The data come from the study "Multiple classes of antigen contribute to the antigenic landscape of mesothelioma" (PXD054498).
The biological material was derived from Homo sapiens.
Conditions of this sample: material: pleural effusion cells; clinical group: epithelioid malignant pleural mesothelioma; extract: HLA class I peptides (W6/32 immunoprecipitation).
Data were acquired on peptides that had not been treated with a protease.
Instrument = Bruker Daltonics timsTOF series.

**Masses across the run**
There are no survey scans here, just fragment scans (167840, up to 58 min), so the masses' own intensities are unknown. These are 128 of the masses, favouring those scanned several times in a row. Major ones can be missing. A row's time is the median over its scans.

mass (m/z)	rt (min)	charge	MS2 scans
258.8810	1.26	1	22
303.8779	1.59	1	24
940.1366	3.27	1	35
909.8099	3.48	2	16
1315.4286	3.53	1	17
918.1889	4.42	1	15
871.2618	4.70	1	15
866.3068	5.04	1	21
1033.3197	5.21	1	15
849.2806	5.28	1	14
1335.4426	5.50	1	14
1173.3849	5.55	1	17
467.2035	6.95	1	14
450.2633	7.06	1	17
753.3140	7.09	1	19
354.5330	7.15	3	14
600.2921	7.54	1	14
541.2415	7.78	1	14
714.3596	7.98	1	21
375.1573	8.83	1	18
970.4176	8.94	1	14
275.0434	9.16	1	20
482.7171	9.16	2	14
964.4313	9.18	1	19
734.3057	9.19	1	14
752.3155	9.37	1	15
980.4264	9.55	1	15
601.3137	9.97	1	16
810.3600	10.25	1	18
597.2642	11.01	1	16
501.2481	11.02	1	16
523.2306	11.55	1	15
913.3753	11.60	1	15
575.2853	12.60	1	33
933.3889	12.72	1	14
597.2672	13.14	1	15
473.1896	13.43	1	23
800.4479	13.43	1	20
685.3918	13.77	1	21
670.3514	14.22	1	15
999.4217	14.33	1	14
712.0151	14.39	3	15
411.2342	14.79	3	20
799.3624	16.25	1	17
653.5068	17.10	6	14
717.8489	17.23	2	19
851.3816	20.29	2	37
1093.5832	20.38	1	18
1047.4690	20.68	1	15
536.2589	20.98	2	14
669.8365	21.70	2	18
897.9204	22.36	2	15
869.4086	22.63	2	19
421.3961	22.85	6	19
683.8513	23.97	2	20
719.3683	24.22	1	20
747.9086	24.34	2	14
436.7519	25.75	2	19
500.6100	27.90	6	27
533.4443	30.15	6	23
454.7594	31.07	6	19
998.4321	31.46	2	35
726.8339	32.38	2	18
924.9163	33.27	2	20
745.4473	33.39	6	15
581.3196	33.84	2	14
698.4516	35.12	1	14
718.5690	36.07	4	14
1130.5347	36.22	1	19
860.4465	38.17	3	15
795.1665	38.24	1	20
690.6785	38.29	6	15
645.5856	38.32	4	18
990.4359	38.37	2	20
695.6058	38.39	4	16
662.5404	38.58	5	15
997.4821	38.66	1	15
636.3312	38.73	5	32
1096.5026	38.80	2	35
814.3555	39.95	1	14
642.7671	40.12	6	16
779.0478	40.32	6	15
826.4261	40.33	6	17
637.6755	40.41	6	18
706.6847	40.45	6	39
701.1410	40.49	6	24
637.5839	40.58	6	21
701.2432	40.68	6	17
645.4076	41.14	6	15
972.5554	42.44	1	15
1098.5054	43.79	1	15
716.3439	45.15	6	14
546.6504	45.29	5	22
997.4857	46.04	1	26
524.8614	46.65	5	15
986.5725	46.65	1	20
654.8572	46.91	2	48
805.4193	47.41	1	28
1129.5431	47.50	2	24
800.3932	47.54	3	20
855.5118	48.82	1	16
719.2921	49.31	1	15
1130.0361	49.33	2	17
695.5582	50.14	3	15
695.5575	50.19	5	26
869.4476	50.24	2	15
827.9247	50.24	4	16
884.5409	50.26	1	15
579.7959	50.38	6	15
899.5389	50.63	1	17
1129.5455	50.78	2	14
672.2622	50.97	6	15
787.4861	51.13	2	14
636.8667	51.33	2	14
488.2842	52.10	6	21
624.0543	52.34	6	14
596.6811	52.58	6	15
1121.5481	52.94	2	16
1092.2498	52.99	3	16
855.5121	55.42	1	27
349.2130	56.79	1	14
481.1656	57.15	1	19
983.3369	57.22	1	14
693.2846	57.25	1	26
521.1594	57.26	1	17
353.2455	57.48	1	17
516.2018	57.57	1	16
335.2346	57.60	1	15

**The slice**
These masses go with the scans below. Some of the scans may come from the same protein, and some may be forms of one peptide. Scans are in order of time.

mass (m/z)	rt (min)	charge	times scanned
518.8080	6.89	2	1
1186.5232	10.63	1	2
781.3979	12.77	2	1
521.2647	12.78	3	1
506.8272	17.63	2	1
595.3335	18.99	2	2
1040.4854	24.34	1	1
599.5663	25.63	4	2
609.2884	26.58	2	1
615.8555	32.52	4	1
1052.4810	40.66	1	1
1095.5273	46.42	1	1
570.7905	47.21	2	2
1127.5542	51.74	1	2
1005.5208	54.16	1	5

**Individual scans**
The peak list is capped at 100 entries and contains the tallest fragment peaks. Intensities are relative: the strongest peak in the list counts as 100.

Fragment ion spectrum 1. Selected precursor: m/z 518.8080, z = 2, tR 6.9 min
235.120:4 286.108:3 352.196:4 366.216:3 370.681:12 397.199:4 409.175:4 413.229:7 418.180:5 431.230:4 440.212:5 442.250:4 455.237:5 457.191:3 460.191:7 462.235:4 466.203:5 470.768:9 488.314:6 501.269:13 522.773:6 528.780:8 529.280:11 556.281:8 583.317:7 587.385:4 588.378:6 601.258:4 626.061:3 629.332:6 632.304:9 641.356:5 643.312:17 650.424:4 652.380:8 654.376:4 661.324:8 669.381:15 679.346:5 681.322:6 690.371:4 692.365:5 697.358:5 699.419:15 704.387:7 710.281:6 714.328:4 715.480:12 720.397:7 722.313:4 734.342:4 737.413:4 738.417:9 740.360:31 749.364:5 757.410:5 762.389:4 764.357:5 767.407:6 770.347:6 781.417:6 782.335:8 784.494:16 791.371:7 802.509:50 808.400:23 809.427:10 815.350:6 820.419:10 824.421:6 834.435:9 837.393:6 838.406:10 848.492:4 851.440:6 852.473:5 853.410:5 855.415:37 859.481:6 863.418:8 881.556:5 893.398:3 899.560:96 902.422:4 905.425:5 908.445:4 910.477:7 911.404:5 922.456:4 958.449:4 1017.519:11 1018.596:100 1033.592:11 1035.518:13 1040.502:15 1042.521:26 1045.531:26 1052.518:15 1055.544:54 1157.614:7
Marked peaks:
m/z 488.314: y4
m/z 587.385: y5
m/z 715.480: y6
m/z 802.509: y7
m/z 899.560: y8
m/z 235.120: b2
m/z 784.494: y7-H2O
m/z 881.556: y8-H2O
Candidates, best first: {"HPSKVVITR": 0.90}

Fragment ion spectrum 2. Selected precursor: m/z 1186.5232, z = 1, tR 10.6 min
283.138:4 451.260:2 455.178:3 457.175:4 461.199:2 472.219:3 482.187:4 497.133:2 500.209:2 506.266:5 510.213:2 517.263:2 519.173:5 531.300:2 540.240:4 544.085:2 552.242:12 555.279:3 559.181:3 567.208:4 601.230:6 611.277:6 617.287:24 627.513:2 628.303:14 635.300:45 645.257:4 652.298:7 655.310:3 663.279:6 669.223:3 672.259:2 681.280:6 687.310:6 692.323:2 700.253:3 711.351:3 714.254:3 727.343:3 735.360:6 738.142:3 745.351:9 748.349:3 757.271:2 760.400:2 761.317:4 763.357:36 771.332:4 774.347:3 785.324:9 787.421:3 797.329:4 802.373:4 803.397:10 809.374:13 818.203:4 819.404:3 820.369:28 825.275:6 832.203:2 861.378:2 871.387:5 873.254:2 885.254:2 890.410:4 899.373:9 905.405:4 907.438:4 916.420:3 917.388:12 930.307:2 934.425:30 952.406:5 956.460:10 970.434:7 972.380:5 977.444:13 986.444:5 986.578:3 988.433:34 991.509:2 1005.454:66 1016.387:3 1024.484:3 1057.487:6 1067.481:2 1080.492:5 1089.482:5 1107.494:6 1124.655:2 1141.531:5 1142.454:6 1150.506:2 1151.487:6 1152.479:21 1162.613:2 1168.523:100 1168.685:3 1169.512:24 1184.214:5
Marked peaks:
m/z 552.242: y5
m/z 681.280: y6
m/z 809.374: y7
m/z 956.460: y8
m/z 1057.487: y9
m/z 506.266: b4
m/z 635.300: b5
m/z 763.357: b6
m/z 820.369: b7
m/z 934.425: b8
m/z 1005.454: b9
m/z 663.279: y6-H2O
m/z 617.287: b5-H2O
m/z 745.351: b6-H2O
m/z 802.373: b7-H2O
m/z 916.420: b8-H2O
m/z 917.388: b8-NH3
m/z 988.433: b9-NH3
m/z 735.360: a6
m/z 1168.523: p-H2O
m/z 1169.512: p-NH3
Candidates, best first: {"ETFKEQGNAY": 0.99}

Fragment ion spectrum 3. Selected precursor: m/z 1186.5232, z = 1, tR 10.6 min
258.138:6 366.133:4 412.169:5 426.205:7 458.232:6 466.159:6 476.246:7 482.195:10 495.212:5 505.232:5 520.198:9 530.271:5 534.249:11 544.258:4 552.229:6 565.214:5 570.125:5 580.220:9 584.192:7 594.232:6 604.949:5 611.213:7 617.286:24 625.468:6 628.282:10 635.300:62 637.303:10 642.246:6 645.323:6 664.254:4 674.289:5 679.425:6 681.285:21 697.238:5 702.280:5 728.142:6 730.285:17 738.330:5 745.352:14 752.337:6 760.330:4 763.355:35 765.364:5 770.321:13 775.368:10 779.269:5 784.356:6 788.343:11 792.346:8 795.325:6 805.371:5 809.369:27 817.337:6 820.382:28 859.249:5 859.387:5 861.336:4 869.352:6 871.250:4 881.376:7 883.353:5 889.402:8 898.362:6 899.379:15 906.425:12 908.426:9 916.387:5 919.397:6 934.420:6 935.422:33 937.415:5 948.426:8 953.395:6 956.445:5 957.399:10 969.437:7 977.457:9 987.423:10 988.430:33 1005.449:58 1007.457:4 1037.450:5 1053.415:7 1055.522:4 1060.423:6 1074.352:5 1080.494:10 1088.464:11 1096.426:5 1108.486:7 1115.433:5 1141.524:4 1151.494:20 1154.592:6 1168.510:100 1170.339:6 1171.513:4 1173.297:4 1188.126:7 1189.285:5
Same precursor as scan 2 and at about the same time. Shared peaks include that scan's b6, b7, b8, b9, y5, y6, y7 and y8.
Marked peaks:
m/z 552.229: y5
m/z 681.285: y6
m/z 809.369: y7
m/z 956.445: y8
m/z 635.300: b5
m/z 763.355: b6
m/z 820.382: b7
m/z 934.420: b8
m/z 1005.449: b9
m/z 664.254: y6-NH3
m/z 792.346: y7-NH3
m/z 617.286: b5-H2O
m/z 745.352: b6-H2O
m/z 916.387: b8-H2O
m/z 987.423: b9-H2O
m/z 988.430: b9-NH3
m/z 906.425: a8
m/z 977.457: a9
m/z 1168.510: p-H2O
m/z 258.138: KE internal
Candidates, best first: {"ETFKEQGNAY": 0.99}

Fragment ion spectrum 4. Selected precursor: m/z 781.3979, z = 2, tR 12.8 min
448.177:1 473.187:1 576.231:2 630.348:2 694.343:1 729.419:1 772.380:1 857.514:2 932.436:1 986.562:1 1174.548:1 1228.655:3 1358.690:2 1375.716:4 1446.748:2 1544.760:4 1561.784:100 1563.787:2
Marked peaks:
m/z 630.348: y5
m/z 729.419: y6
m/z 857.514: y7
m/z 986.562: y8
m/z 1228.655: y10
m/z 1375.716: y11
m/z 1446.748: y12
m/z 448.177: b4
m/z 576.231: b5
m/z 932.436: b8
m/z 1174.548: b10
m/z 1358.690: y11-NH3
m/z 772.380: p-H2O 2+
m/z 1561.784: p
Candidates, best first: {"DAFNQEKVNQIQK": 0.99}

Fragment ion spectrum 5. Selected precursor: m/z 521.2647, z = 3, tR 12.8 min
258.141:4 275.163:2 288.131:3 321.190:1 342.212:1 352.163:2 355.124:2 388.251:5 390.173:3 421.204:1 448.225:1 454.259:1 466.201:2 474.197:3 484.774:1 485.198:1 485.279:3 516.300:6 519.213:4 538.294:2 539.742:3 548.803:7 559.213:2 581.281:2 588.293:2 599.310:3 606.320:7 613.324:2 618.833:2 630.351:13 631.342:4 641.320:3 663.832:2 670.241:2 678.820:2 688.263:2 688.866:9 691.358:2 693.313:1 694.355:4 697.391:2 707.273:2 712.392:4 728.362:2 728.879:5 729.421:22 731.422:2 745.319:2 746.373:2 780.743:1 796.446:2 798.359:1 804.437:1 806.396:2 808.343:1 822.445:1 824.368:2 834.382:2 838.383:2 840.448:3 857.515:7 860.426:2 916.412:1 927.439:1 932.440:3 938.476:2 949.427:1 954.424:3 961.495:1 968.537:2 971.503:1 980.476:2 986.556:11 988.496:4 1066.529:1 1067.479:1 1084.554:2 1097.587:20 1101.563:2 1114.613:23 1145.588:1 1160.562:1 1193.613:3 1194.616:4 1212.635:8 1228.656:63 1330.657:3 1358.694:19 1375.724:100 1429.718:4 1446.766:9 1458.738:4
Same neutral mass as scan 4, in a different charge state and at about the same time. Shared peaks include scan 4's b8, y5, y6, y7, y8, y10, y11 and y12.
Marked peaks:
m/z 388.251: y3
m/z 630.351: y5
m/z 729.421: y6
m/z 857.515: y7
m/z 986.556: y8
m/z 1114.613: y9
m/z 1228.656: y10
m/z 1375.724: y11
m/z 1446.766: y12
m/z 932.440: b8
m/z 258.141: y2-NH3
m/z 613.324: y5-NH3
m/z 712.392: y6-NH3
m/z 968.537: y8-H2O
m/z 484.774: y8-H2O 2+
m/z 1097.587: y9-NH3
m/z 548.803: y9-H2O 2+
m/z 606.320: y10-NH3 2+
m/z 1358.694: y11-NH3
m/z 559.213: b5-NH3
m/z 342.212: KVN internal
m/z 390.173: FNQ internal
m/z 519.213: FNQE internal
Candidates, best first: {"DAFNQEKVNQIQK": 0.99}

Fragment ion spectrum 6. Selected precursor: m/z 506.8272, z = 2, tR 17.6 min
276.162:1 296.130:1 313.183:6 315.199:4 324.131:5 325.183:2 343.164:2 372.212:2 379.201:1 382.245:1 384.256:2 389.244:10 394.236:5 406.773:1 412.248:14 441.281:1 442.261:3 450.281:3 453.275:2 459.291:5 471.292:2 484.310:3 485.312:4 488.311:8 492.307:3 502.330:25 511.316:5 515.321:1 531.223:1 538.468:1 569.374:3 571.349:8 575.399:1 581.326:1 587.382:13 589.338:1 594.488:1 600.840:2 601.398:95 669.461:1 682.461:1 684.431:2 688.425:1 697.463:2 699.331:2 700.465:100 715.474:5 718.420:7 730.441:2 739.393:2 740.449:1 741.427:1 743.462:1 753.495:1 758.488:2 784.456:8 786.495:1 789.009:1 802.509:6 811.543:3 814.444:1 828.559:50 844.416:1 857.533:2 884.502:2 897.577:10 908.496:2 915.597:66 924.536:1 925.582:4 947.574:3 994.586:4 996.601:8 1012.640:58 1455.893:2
Marked peaks:
m/z 389.244: y3
m/z 502.330: y4
m/z 601.398: y5
m/z 700.465: y6
m/z 828.559: y7
m/z 915.597: y8
m/z 313.183: b3
m/z 412.248: b4
m/z 511.316: b5
m/z 441.281: b8 2+
m/z 372.212: y3-NH3
m/z 484.310: y4-H2O
m/z 485.312: y4-NH3
m/z 682.461: y6-H2O
m/z 811.543: y7-NH3
m/z 897.577: y8-H2O
m/z 394.236: b4-H2O
m/z 384.256: a4
m/z 1012.640: p
m/z 315.199: SKV internal
Candidates, best first: {"PSKVVITRL": 0.99}

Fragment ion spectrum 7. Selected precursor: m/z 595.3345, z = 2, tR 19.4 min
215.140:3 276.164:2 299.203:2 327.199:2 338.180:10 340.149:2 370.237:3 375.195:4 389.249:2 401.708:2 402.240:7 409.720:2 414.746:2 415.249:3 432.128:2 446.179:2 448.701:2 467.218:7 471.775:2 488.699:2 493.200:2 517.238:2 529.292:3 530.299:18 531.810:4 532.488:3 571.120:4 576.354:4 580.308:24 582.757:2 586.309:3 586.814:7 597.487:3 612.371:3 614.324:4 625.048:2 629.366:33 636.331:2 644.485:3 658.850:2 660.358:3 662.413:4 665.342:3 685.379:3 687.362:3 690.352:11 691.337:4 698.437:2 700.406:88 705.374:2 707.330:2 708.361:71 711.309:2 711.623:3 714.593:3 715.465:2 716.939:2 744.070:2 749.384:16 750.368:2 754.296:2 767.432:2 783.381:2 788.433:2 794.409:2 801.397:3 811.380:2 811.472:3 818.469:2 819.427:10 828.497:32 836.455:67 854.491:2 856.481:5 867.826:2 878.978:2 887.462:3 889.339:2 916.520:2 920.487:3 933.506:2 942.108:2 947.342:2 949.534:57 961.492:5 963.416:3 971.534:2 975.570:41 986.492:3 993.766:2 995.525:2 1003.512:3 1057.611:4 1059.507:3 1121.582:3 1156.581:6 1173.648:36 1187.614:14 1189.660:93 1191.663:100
Marked peaks:
m/z 402.240: y3
m/z 530.299: y4
m/z 629.366: y5
m/z 700.406: y6
m/z 828.497: y7
m/z 414.746: y7 2+
m/z 975.570: y8
m/z 660.358: b6
m/z 788.433: b7
m/z 811.472: y7-NH3
m/z 1057.611: y9-NH3
m/z 529.292: y9-NH3 2+
m/z 586.309: p-H2O 2+
m/z 586.814: p-NH3 2+
m/z 1189.660: p
m/z 299.203: KAV internal
m/z 327.199: VQV internal
Candidates, best first: {"DVFKAVQVQR": 0.99}
Looks chimeric with: EILKQIEYR, 2+, precursor 596.33. Ions: y2 338.180, y3 467.218, y4 580.308, b5 612.371, y5 708.361, y6 836.455, b7 854.491, y7 949.534

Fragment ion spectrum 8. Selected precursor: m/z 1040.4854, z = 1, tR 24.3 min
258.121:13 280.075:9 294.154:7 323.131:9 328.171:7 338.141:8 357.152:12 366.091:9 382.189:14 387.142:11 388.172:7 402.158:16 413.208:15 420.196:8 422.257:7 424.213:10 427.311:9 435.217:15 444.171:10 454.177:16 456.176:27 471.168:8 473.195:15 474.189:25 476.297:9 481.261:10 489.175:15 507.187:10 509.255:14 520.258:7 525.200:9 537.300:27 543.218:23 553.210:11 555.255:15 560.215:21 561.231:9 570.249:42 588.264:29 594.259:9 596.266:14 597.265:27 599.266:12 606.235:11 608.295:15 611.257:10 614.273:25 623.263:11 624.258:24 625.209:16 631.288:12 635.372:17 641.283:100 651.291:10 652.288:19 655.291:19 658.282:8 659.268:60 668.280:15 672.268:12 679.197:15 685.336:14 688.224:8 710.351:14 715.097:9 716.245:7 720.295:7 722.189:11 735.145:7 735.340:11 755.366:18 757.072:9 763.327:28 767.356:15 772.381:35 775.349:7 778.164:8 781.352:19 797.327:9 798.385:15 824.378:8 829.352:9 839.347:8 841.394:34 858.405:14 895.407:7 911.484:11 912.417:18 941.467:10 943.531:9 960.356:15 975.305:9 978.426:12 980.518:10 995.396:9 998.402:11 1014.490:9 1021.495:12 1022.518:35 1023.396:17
Marked peaks:
m/z 382.189: y3
m/z 481.261: y4
m/z 710.351: y7
m/z 824.378: y8
m/z 402.158: b4
m/z 473.195: b5
m/z 560.215: b6
m/z 659.268: b7
m/z 772.381: b8
m/z 456.176: b5-NH3
m/z 543.218: b6-NH3
m/z 641.283: b7-H2O
m/z 755.366: b8-NH3
m/z 841.394: b9-H2O
Candidates, best first: {"SENAASVISY": 0.99}

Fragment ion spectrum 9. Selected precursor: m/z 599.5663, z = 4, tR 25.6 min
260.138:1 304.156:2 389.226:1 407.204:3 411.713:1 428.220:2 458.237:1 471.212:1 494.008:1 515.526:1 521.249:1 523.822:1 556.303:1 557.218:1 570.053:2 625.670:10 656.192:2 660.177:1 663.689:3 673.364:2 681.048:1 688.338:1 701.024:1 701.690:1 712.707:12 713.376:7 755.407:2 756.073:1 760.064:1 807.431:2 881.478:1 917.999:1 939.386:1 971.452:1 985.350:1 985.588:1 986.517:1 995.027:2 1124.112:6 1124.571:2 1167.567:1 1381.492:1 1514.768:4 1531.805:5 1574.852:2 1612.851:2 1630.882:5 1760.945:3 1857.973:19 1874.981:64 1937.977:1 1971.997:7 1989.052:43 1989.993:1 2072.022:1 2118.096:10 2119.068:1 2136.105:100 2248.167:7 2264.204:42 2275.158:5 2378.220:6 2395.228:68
Marked peaks:
m/z 985.588: y7
m/z 1531.805: y12
m/z 1630.882: y13
m/z 1874.981: y15
m/z 625.670: y15 3+
m/z 1989.052: y16
m/z 995.027: y16 2+
m/z 663.689: y16 3+
m/z 2136.105: y17
m/z 712.707: y17 3+
m/z 2264.204: y18
m/z 755.407: y18 3+
m/z 260.138: b2
m/z 407.204: b3
m/z 521.249: b4
m/z 1167.567: b10
m/z 1514.768: y12-NH3
m/z 1612.851: y13-H2O
m/z 807.431: y13-NH3 2+
m/z 1760.945: y14-NH3
m/z 1857.973: y15-NH3
m/z 1971.997: y16-NH3
m/z 986.517: y16-NH3 2+
m/z 2118.096: y17-H2O
m/z 2119.068: y17-NH3
m/z 1124.112: y18-NH3 2+
m/z 2395.228: p
m/z 458.237: NPFV internal
Candidates, best first: {"MKFNPFVTSDRSKNRKRHF": 0.90}

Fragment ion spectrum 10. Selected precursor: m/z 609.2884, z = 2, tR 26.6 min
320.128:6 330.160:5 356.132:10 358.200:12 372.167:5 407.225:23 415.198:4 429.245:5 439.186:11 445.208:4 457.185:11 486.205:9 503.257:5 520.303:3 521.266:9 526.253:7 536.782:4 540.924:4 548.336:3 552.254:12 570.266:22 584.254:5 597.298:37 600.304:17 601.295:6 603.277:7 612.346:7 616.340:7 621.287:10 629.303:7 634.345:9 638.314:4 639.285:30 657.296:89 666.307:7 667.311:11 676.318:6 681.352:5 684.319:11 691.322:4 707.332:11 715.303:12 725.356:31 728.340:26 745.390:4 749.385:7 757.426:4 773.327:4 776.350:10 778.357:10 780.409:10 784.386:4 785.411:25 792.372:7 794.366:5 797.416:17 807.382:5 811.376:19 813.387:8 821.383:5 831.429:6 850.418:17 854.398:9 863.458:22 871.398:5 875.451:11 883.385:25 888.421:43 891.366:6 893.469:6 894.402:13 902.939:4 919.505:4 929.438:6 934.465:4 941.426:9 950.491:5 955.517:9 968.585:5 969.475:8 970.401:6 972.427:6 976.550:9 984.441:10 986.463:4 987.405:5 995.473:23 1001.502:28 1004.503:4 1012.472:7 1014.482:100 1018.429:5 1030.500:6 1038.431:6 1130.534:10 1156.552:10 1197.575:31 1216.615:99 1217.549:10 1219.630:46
Marked peaks:
m/z 597.298: y4
m/z 725.356: y5
m/z 888.421: y6
m/z 1001.502: y7
m/z 1130.534: y8
m/z 330.160: b3
m/z 621.287: b5
m/z 749.385: b6
m/z 850.418: b7
m/z 707.332: y5-H2O
m/z 871.398: y6-NH3
m/z 984.441: y7-NH3
m/z 603.277: b5-H2O
m/z 995.473: b8-H2O
m/z 600.304: p-H2O 2+
Candidates, best first: {"SELYQKTYW": 0.99}

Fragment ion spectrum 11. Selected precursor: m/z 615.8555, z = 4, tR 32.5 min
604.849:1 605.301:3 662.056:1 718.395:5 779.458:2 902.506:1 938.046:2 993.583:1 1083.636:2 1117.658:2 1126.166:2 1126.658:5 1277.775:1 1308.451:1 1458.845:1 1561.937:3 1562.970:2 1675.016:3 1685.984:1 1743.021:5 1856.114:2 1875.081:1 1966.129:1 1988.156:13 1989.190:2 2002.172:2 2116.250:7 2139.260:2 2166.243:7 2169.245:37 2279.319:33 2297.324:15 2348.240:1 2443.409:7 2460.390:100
Marked peaks:
m/z 1458.845: y11
m/z 779.458: y12 2+
m/z 1685.984: y13
m/z 1743.021: y14
m/z 1856.114: y15
m/z 662.056: y16 3+
m/z 2169.245: y18
m/z 2297.324: y19
m/z 605.301: b5
m/z 718.395: b6
m/z 2166.243: b18
m/z 1083.636: b18 2+
m/z 2279.319: b19
m/z 2460.390: p
Candidates, best first: {"YKGQQIGKVVQVYRKKYVIY": 0.99}

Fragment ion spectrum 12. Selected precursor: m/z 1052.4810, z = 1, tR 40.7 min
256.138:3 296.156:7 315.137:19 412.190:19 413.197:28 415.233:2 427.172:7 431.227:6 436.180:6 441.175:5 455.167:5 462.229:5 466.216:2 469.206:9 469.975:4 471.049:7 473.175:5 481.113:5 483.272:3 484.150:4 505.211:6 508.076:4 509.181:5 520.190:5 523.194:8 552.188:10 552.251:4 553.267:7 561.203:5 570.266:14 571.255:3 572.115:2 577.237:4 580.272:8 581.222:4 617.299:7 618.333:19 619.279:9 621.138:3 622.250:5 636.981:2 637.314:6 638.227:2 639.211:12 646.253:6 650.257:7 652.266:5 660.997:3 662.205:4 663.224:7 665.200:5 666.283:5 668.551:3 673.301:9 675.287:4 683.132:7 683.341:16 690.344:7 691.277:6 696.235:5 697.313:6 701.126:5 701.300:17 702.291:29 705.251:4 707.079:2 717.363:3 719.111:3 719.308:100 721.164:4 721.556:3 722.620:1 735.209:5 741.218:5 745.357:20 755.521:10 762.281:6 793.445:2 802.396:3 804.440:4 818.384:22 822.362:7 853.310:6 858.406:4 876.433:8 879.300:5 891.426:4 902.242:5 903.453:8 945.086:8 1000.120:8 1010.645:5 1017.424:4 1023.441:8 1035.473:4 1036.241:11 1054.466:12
Marked peaks:
m/z 436.180: y4
m/z 622.250: y5
m/z 719.308: y6
m/z 818.384: y7
m/z 431.227: b4
m/z 617.299: b5
m/z 745.357: b6
m/z 802.396: b7
m/z 903.453: b8
m/z 701.300: y6-H2O
m/z 702.291: y6-NH3
m/z 413.197: b4-H2O
m/z 717.363: a6
m/z 1035.473: p-NH3
m/z 412.190: PWQ internal
m/z 469.206: PWQG internal
m/z 570.266: PWQGT internal
Candidates, best first: {"YAVPWQGTM": 0.99}

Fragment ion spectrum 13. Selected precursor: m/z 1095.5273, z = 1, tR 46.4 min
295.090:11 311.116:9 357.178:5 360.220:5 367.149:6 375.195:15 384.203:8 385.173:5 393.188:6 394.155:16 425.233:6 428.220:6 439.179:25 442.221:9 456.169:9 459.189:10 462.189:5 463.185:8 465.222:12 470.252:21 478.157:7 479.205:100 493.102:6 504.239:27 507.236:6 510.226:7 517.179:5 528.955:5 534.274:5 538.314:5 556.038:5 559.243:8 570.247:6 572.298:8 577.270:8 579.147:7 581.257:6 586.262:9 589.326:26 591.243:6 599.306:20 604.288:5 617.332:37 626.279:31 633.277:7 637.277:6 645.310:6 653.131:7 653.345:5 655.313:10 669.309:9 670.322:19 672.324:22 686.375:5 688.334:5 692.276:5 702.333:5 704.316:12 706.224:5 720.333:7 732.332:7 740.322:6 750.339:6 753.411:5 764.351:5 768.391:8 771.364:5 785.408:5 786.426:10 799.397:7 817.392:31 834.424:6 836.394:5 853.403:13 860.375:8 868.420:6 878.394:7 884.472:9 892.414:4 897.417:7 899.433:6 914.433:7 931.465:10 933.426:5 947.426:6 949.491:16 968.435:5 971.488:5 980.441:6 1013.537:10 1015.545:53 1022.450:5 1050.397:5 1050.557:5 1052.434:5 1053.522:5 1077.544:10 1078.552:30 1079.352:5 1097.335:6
Marked peaks:
m/z 311.116: y2
m/z 479.205: y4
m/z 626.279: y5
m/z 740.322: y6
m/z 853.403: y7
m/z 470.252: b4
m/z 617.332: b5
m/z 785.408: b7
m/z 914.433: b8
m/z 836.394: y7-NH3
m/z 599.306: b5-H2O
m/z 768.391: b7-NH3
m/z 897.417: b8-NH3
m/z 589.326: a5
m/z 1077.544: p-H2O
m/z 1078.552: p-NH3
m/z 357.178: EIN internal
m/z 375.195: INF internal
m/z 504.239: EINF internal
Candidates, best first: {"IEINFPAEY": 0.99}

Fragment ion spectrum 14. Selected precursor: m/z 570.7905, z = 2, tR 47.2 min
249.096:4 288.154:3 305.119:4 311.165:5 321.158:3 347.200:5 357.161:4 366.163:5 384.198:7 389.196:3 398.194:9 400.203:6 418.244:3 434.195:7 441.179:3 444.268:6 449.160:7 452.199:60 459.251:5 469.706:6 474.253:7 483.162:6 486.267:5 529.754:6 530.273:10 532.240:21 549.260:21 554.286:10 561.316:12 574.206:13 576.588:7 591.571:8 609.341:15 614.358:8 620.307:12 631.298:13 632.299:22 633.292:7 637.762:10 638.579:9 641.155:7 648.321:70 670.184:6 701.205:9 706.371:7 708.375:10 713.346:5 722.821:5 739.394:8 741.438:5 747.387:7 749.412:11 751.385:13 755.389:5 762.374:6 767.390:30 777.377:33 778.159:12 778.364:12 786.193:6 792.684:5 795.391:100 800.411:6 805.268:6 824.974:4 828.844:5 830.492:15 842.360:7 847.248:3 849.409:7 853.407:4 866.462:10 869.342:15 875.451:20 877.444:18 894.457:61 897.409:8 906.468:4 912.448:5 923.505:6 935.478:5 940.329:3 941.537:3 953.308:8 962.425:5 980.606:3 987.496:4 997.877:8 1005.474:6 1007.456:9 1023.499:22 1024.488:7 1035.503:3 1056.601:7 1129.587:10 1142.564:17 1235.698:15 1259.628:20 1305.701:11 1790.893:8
Marked peaks:
m/z 875.451: y7
m/z 452.199: b3
m/z 549.260: b4
m/z 648.321: b5
m/z 795.391: b6
m/z 398.194: b6 2+
m/z 894.457: b7
m/z 1023.499: b8
m/z 249.096: b2-NH3
m/z 434.195: b3-H2O
m/z 532.240: b4-NH3
m/z 631.298: b5-NH3
m/z 777.377: b6-H2O
m/z 778.364: b6-NH3
m/z 389.196: b6-H2O 2+
m/z 877.444: b7-NH3
m/z 1005.474: b8-H2O
m/z 767.390: a6
m/z 866.462: a7
m/z 530.273: WPVF internal
m/z 1024.488: b8 isotope
Candidates, best first: {"QHWPVFVEV": 0.99}

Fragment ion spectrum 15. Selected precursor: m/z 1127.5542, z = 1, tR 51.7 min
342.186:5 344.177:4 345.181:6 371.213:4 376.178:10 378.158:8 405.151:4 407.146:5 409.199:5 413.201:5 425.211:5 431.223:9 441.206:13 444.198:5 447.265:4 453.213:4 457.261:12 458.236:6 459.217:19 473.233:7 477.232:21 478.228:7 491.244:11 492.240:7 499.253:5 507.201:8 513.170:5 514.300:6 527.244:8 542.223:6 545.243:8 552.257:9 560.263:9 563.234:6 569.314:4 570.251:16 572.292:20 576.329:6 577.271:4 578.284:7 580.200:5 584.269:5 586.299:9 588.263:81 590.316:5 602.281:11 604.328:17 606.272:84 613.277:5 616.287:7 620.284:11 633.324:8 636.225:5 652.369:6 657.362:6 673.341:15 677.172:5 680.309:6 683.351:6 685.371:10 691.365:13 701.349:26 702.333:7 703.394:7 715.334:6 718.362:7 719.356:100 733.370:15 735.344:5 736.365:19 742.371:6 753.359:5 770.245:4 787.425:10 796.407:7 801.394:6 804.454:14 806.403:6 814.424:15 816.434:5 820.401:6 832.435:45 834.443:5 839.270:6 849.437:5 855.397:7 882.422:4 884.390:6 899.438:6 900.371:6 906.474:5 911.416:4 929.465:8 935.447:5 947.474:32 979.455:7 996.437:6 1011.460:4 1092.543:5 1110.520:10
Marked peaks:
m/z 409.199: y3
m/z 899.438: y7
m/z 376.178: b3
m/z 477.232: b4
m/z 606.272: b5
m/z 719.356: b6
m/z 832.435: b7
m/z 633.324: y5-H2O
m/z 735.344: y6-NH3
m/z 882.422: y7-NH3
m/z 459.217: b4-H2O
m/z 588.263: b5-H2O
m/z 701.349: b6-H2O
m/z 814.424: b7-H2O
m/z 929.465: b8-NH3
m/z 691.365: a6
m/z 1110.520: p-NH3
m/z 344.177: TEI internal
m/z 378.158: FTE internal
m/z 457.261: TEIL internal
m/z 491.244: FTEI internal
m/z 478.228: b4 isotope
m/z 492.240: FTEI internal isotope
Candidates, best first: {"EVFTEILNY": 0.99}

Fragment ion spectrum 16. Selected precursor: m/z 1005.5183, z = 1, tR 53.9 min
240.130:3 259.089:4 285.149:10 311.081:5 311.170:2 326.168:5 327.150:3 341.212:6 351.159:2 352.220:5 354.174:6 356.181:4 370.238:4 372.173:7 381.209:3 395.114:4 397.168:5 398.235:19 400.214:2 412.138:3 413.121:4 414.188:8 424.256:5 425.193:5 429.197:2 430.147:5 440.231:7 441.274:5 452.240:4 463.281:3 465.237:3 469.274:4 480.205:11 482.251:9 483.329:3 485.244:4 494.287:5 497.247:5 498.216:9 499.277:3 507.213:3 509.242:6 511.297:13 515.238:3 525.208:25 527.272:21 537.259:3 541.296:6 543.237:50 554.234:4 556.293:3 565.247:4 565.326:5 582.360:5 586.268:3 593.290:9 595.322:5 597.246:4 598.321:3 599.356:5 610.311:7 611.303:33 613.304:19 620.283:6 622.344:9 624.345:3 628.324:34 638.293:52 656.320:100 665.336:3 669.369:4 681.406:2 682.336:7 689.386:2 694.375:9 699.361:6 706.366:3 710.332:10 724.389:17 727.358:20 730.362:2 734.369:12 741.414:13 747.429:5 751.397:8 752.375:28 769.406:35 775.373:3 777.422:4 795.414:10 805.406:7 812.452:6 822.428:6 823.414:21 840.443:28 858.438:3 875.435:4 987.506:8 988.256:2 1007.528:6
Marked peaks:
m/z 463.281: y4
m/z 747.429: y7
m/z 259.089: b2
m/z 372.173: b3
m/z 429.197: b4
m/z 543.237: b5
m/z 656.320: b6
m/z 769.406: b7
m/z 840.443: b8
m/z 751.397: b7-H2O
m/z 752.375: b7-NH3
m/z 822.428: b8-H2O
m/z 823.414: b8-NH3
m/z 515.238: a5
m/z 628.324: a6
m/z 741.414: a7
m/z 812.452: a8
m/z 987.506: p-H2O
m/z 285.149: IGN internal
m/z 341.212: NIL internal
m/z 398.235: IGNI internal
Candidates, best first: {"EEIGNILAF": 0.99}

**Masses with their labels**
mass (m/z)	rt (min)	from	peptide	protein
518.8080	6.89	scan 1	HPSKVVITR	RPL26 (or a close relative)
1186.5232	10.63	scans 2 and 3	ETFKEQGNAY	DNAJC7
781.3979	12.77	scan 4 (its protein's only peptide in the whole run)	DAFNQEKVNQIQK	BIN3 (rests on one peptide)
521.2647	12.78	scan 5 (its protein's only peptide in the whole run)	DAFNQEKVNQIQK	BIN3 (rests on one peptide)
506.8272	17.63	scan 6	PSKVVITRL	RPL26 (or a close relative)
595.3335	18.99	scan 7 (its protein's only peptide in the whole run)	DVFKAVQVQR	TRMT6 (rests on one peptide)
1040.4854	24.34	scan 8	SENAASVISY	ZBTB38
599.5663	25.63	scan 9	MKFNPFVTSDRSKNRKRHF	RPL26 (or a close relative)
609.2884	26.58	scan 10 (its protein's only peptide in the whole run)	SELYQKTYW	PLBD2 (rests on one peptide)
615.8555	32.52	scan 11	YKGQQIGKVVQVYRKKYVIY	RPL26 (or a close relative)
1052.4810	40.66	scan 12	YAVPWQGTM	CST3
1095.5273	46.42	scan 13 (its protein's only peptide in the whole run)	IEINFPAEY	UBE2L3 (or a close relative) (rests on one peptide)
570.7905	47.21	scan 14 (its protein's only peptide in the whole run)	QHWPVFVEV	SLC41A3 (rests on one peptide)
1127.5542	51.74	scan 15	EVFTEILNY	ZBTB38
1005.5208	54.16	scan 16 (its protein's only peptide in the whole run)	EEIGNILAF	SEC22C (rests on one peptide)

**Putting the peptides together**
- Scans 1, 6, 9 and 11: 4 peptides of Large ribosomal subunit protein uL24 (RPL26, P61254). These scans cover residues 1-19, 62-81 and 100-109 of its 145 residues. Each could also come from a close relative.
- Scans 8 and 15: 2 peptides of Zinc finger and BTB domain-containing protein 38 (ZBTB38, Q8NAP3). These scans cover residues 82-90 and 700-709 of its 1195 residues.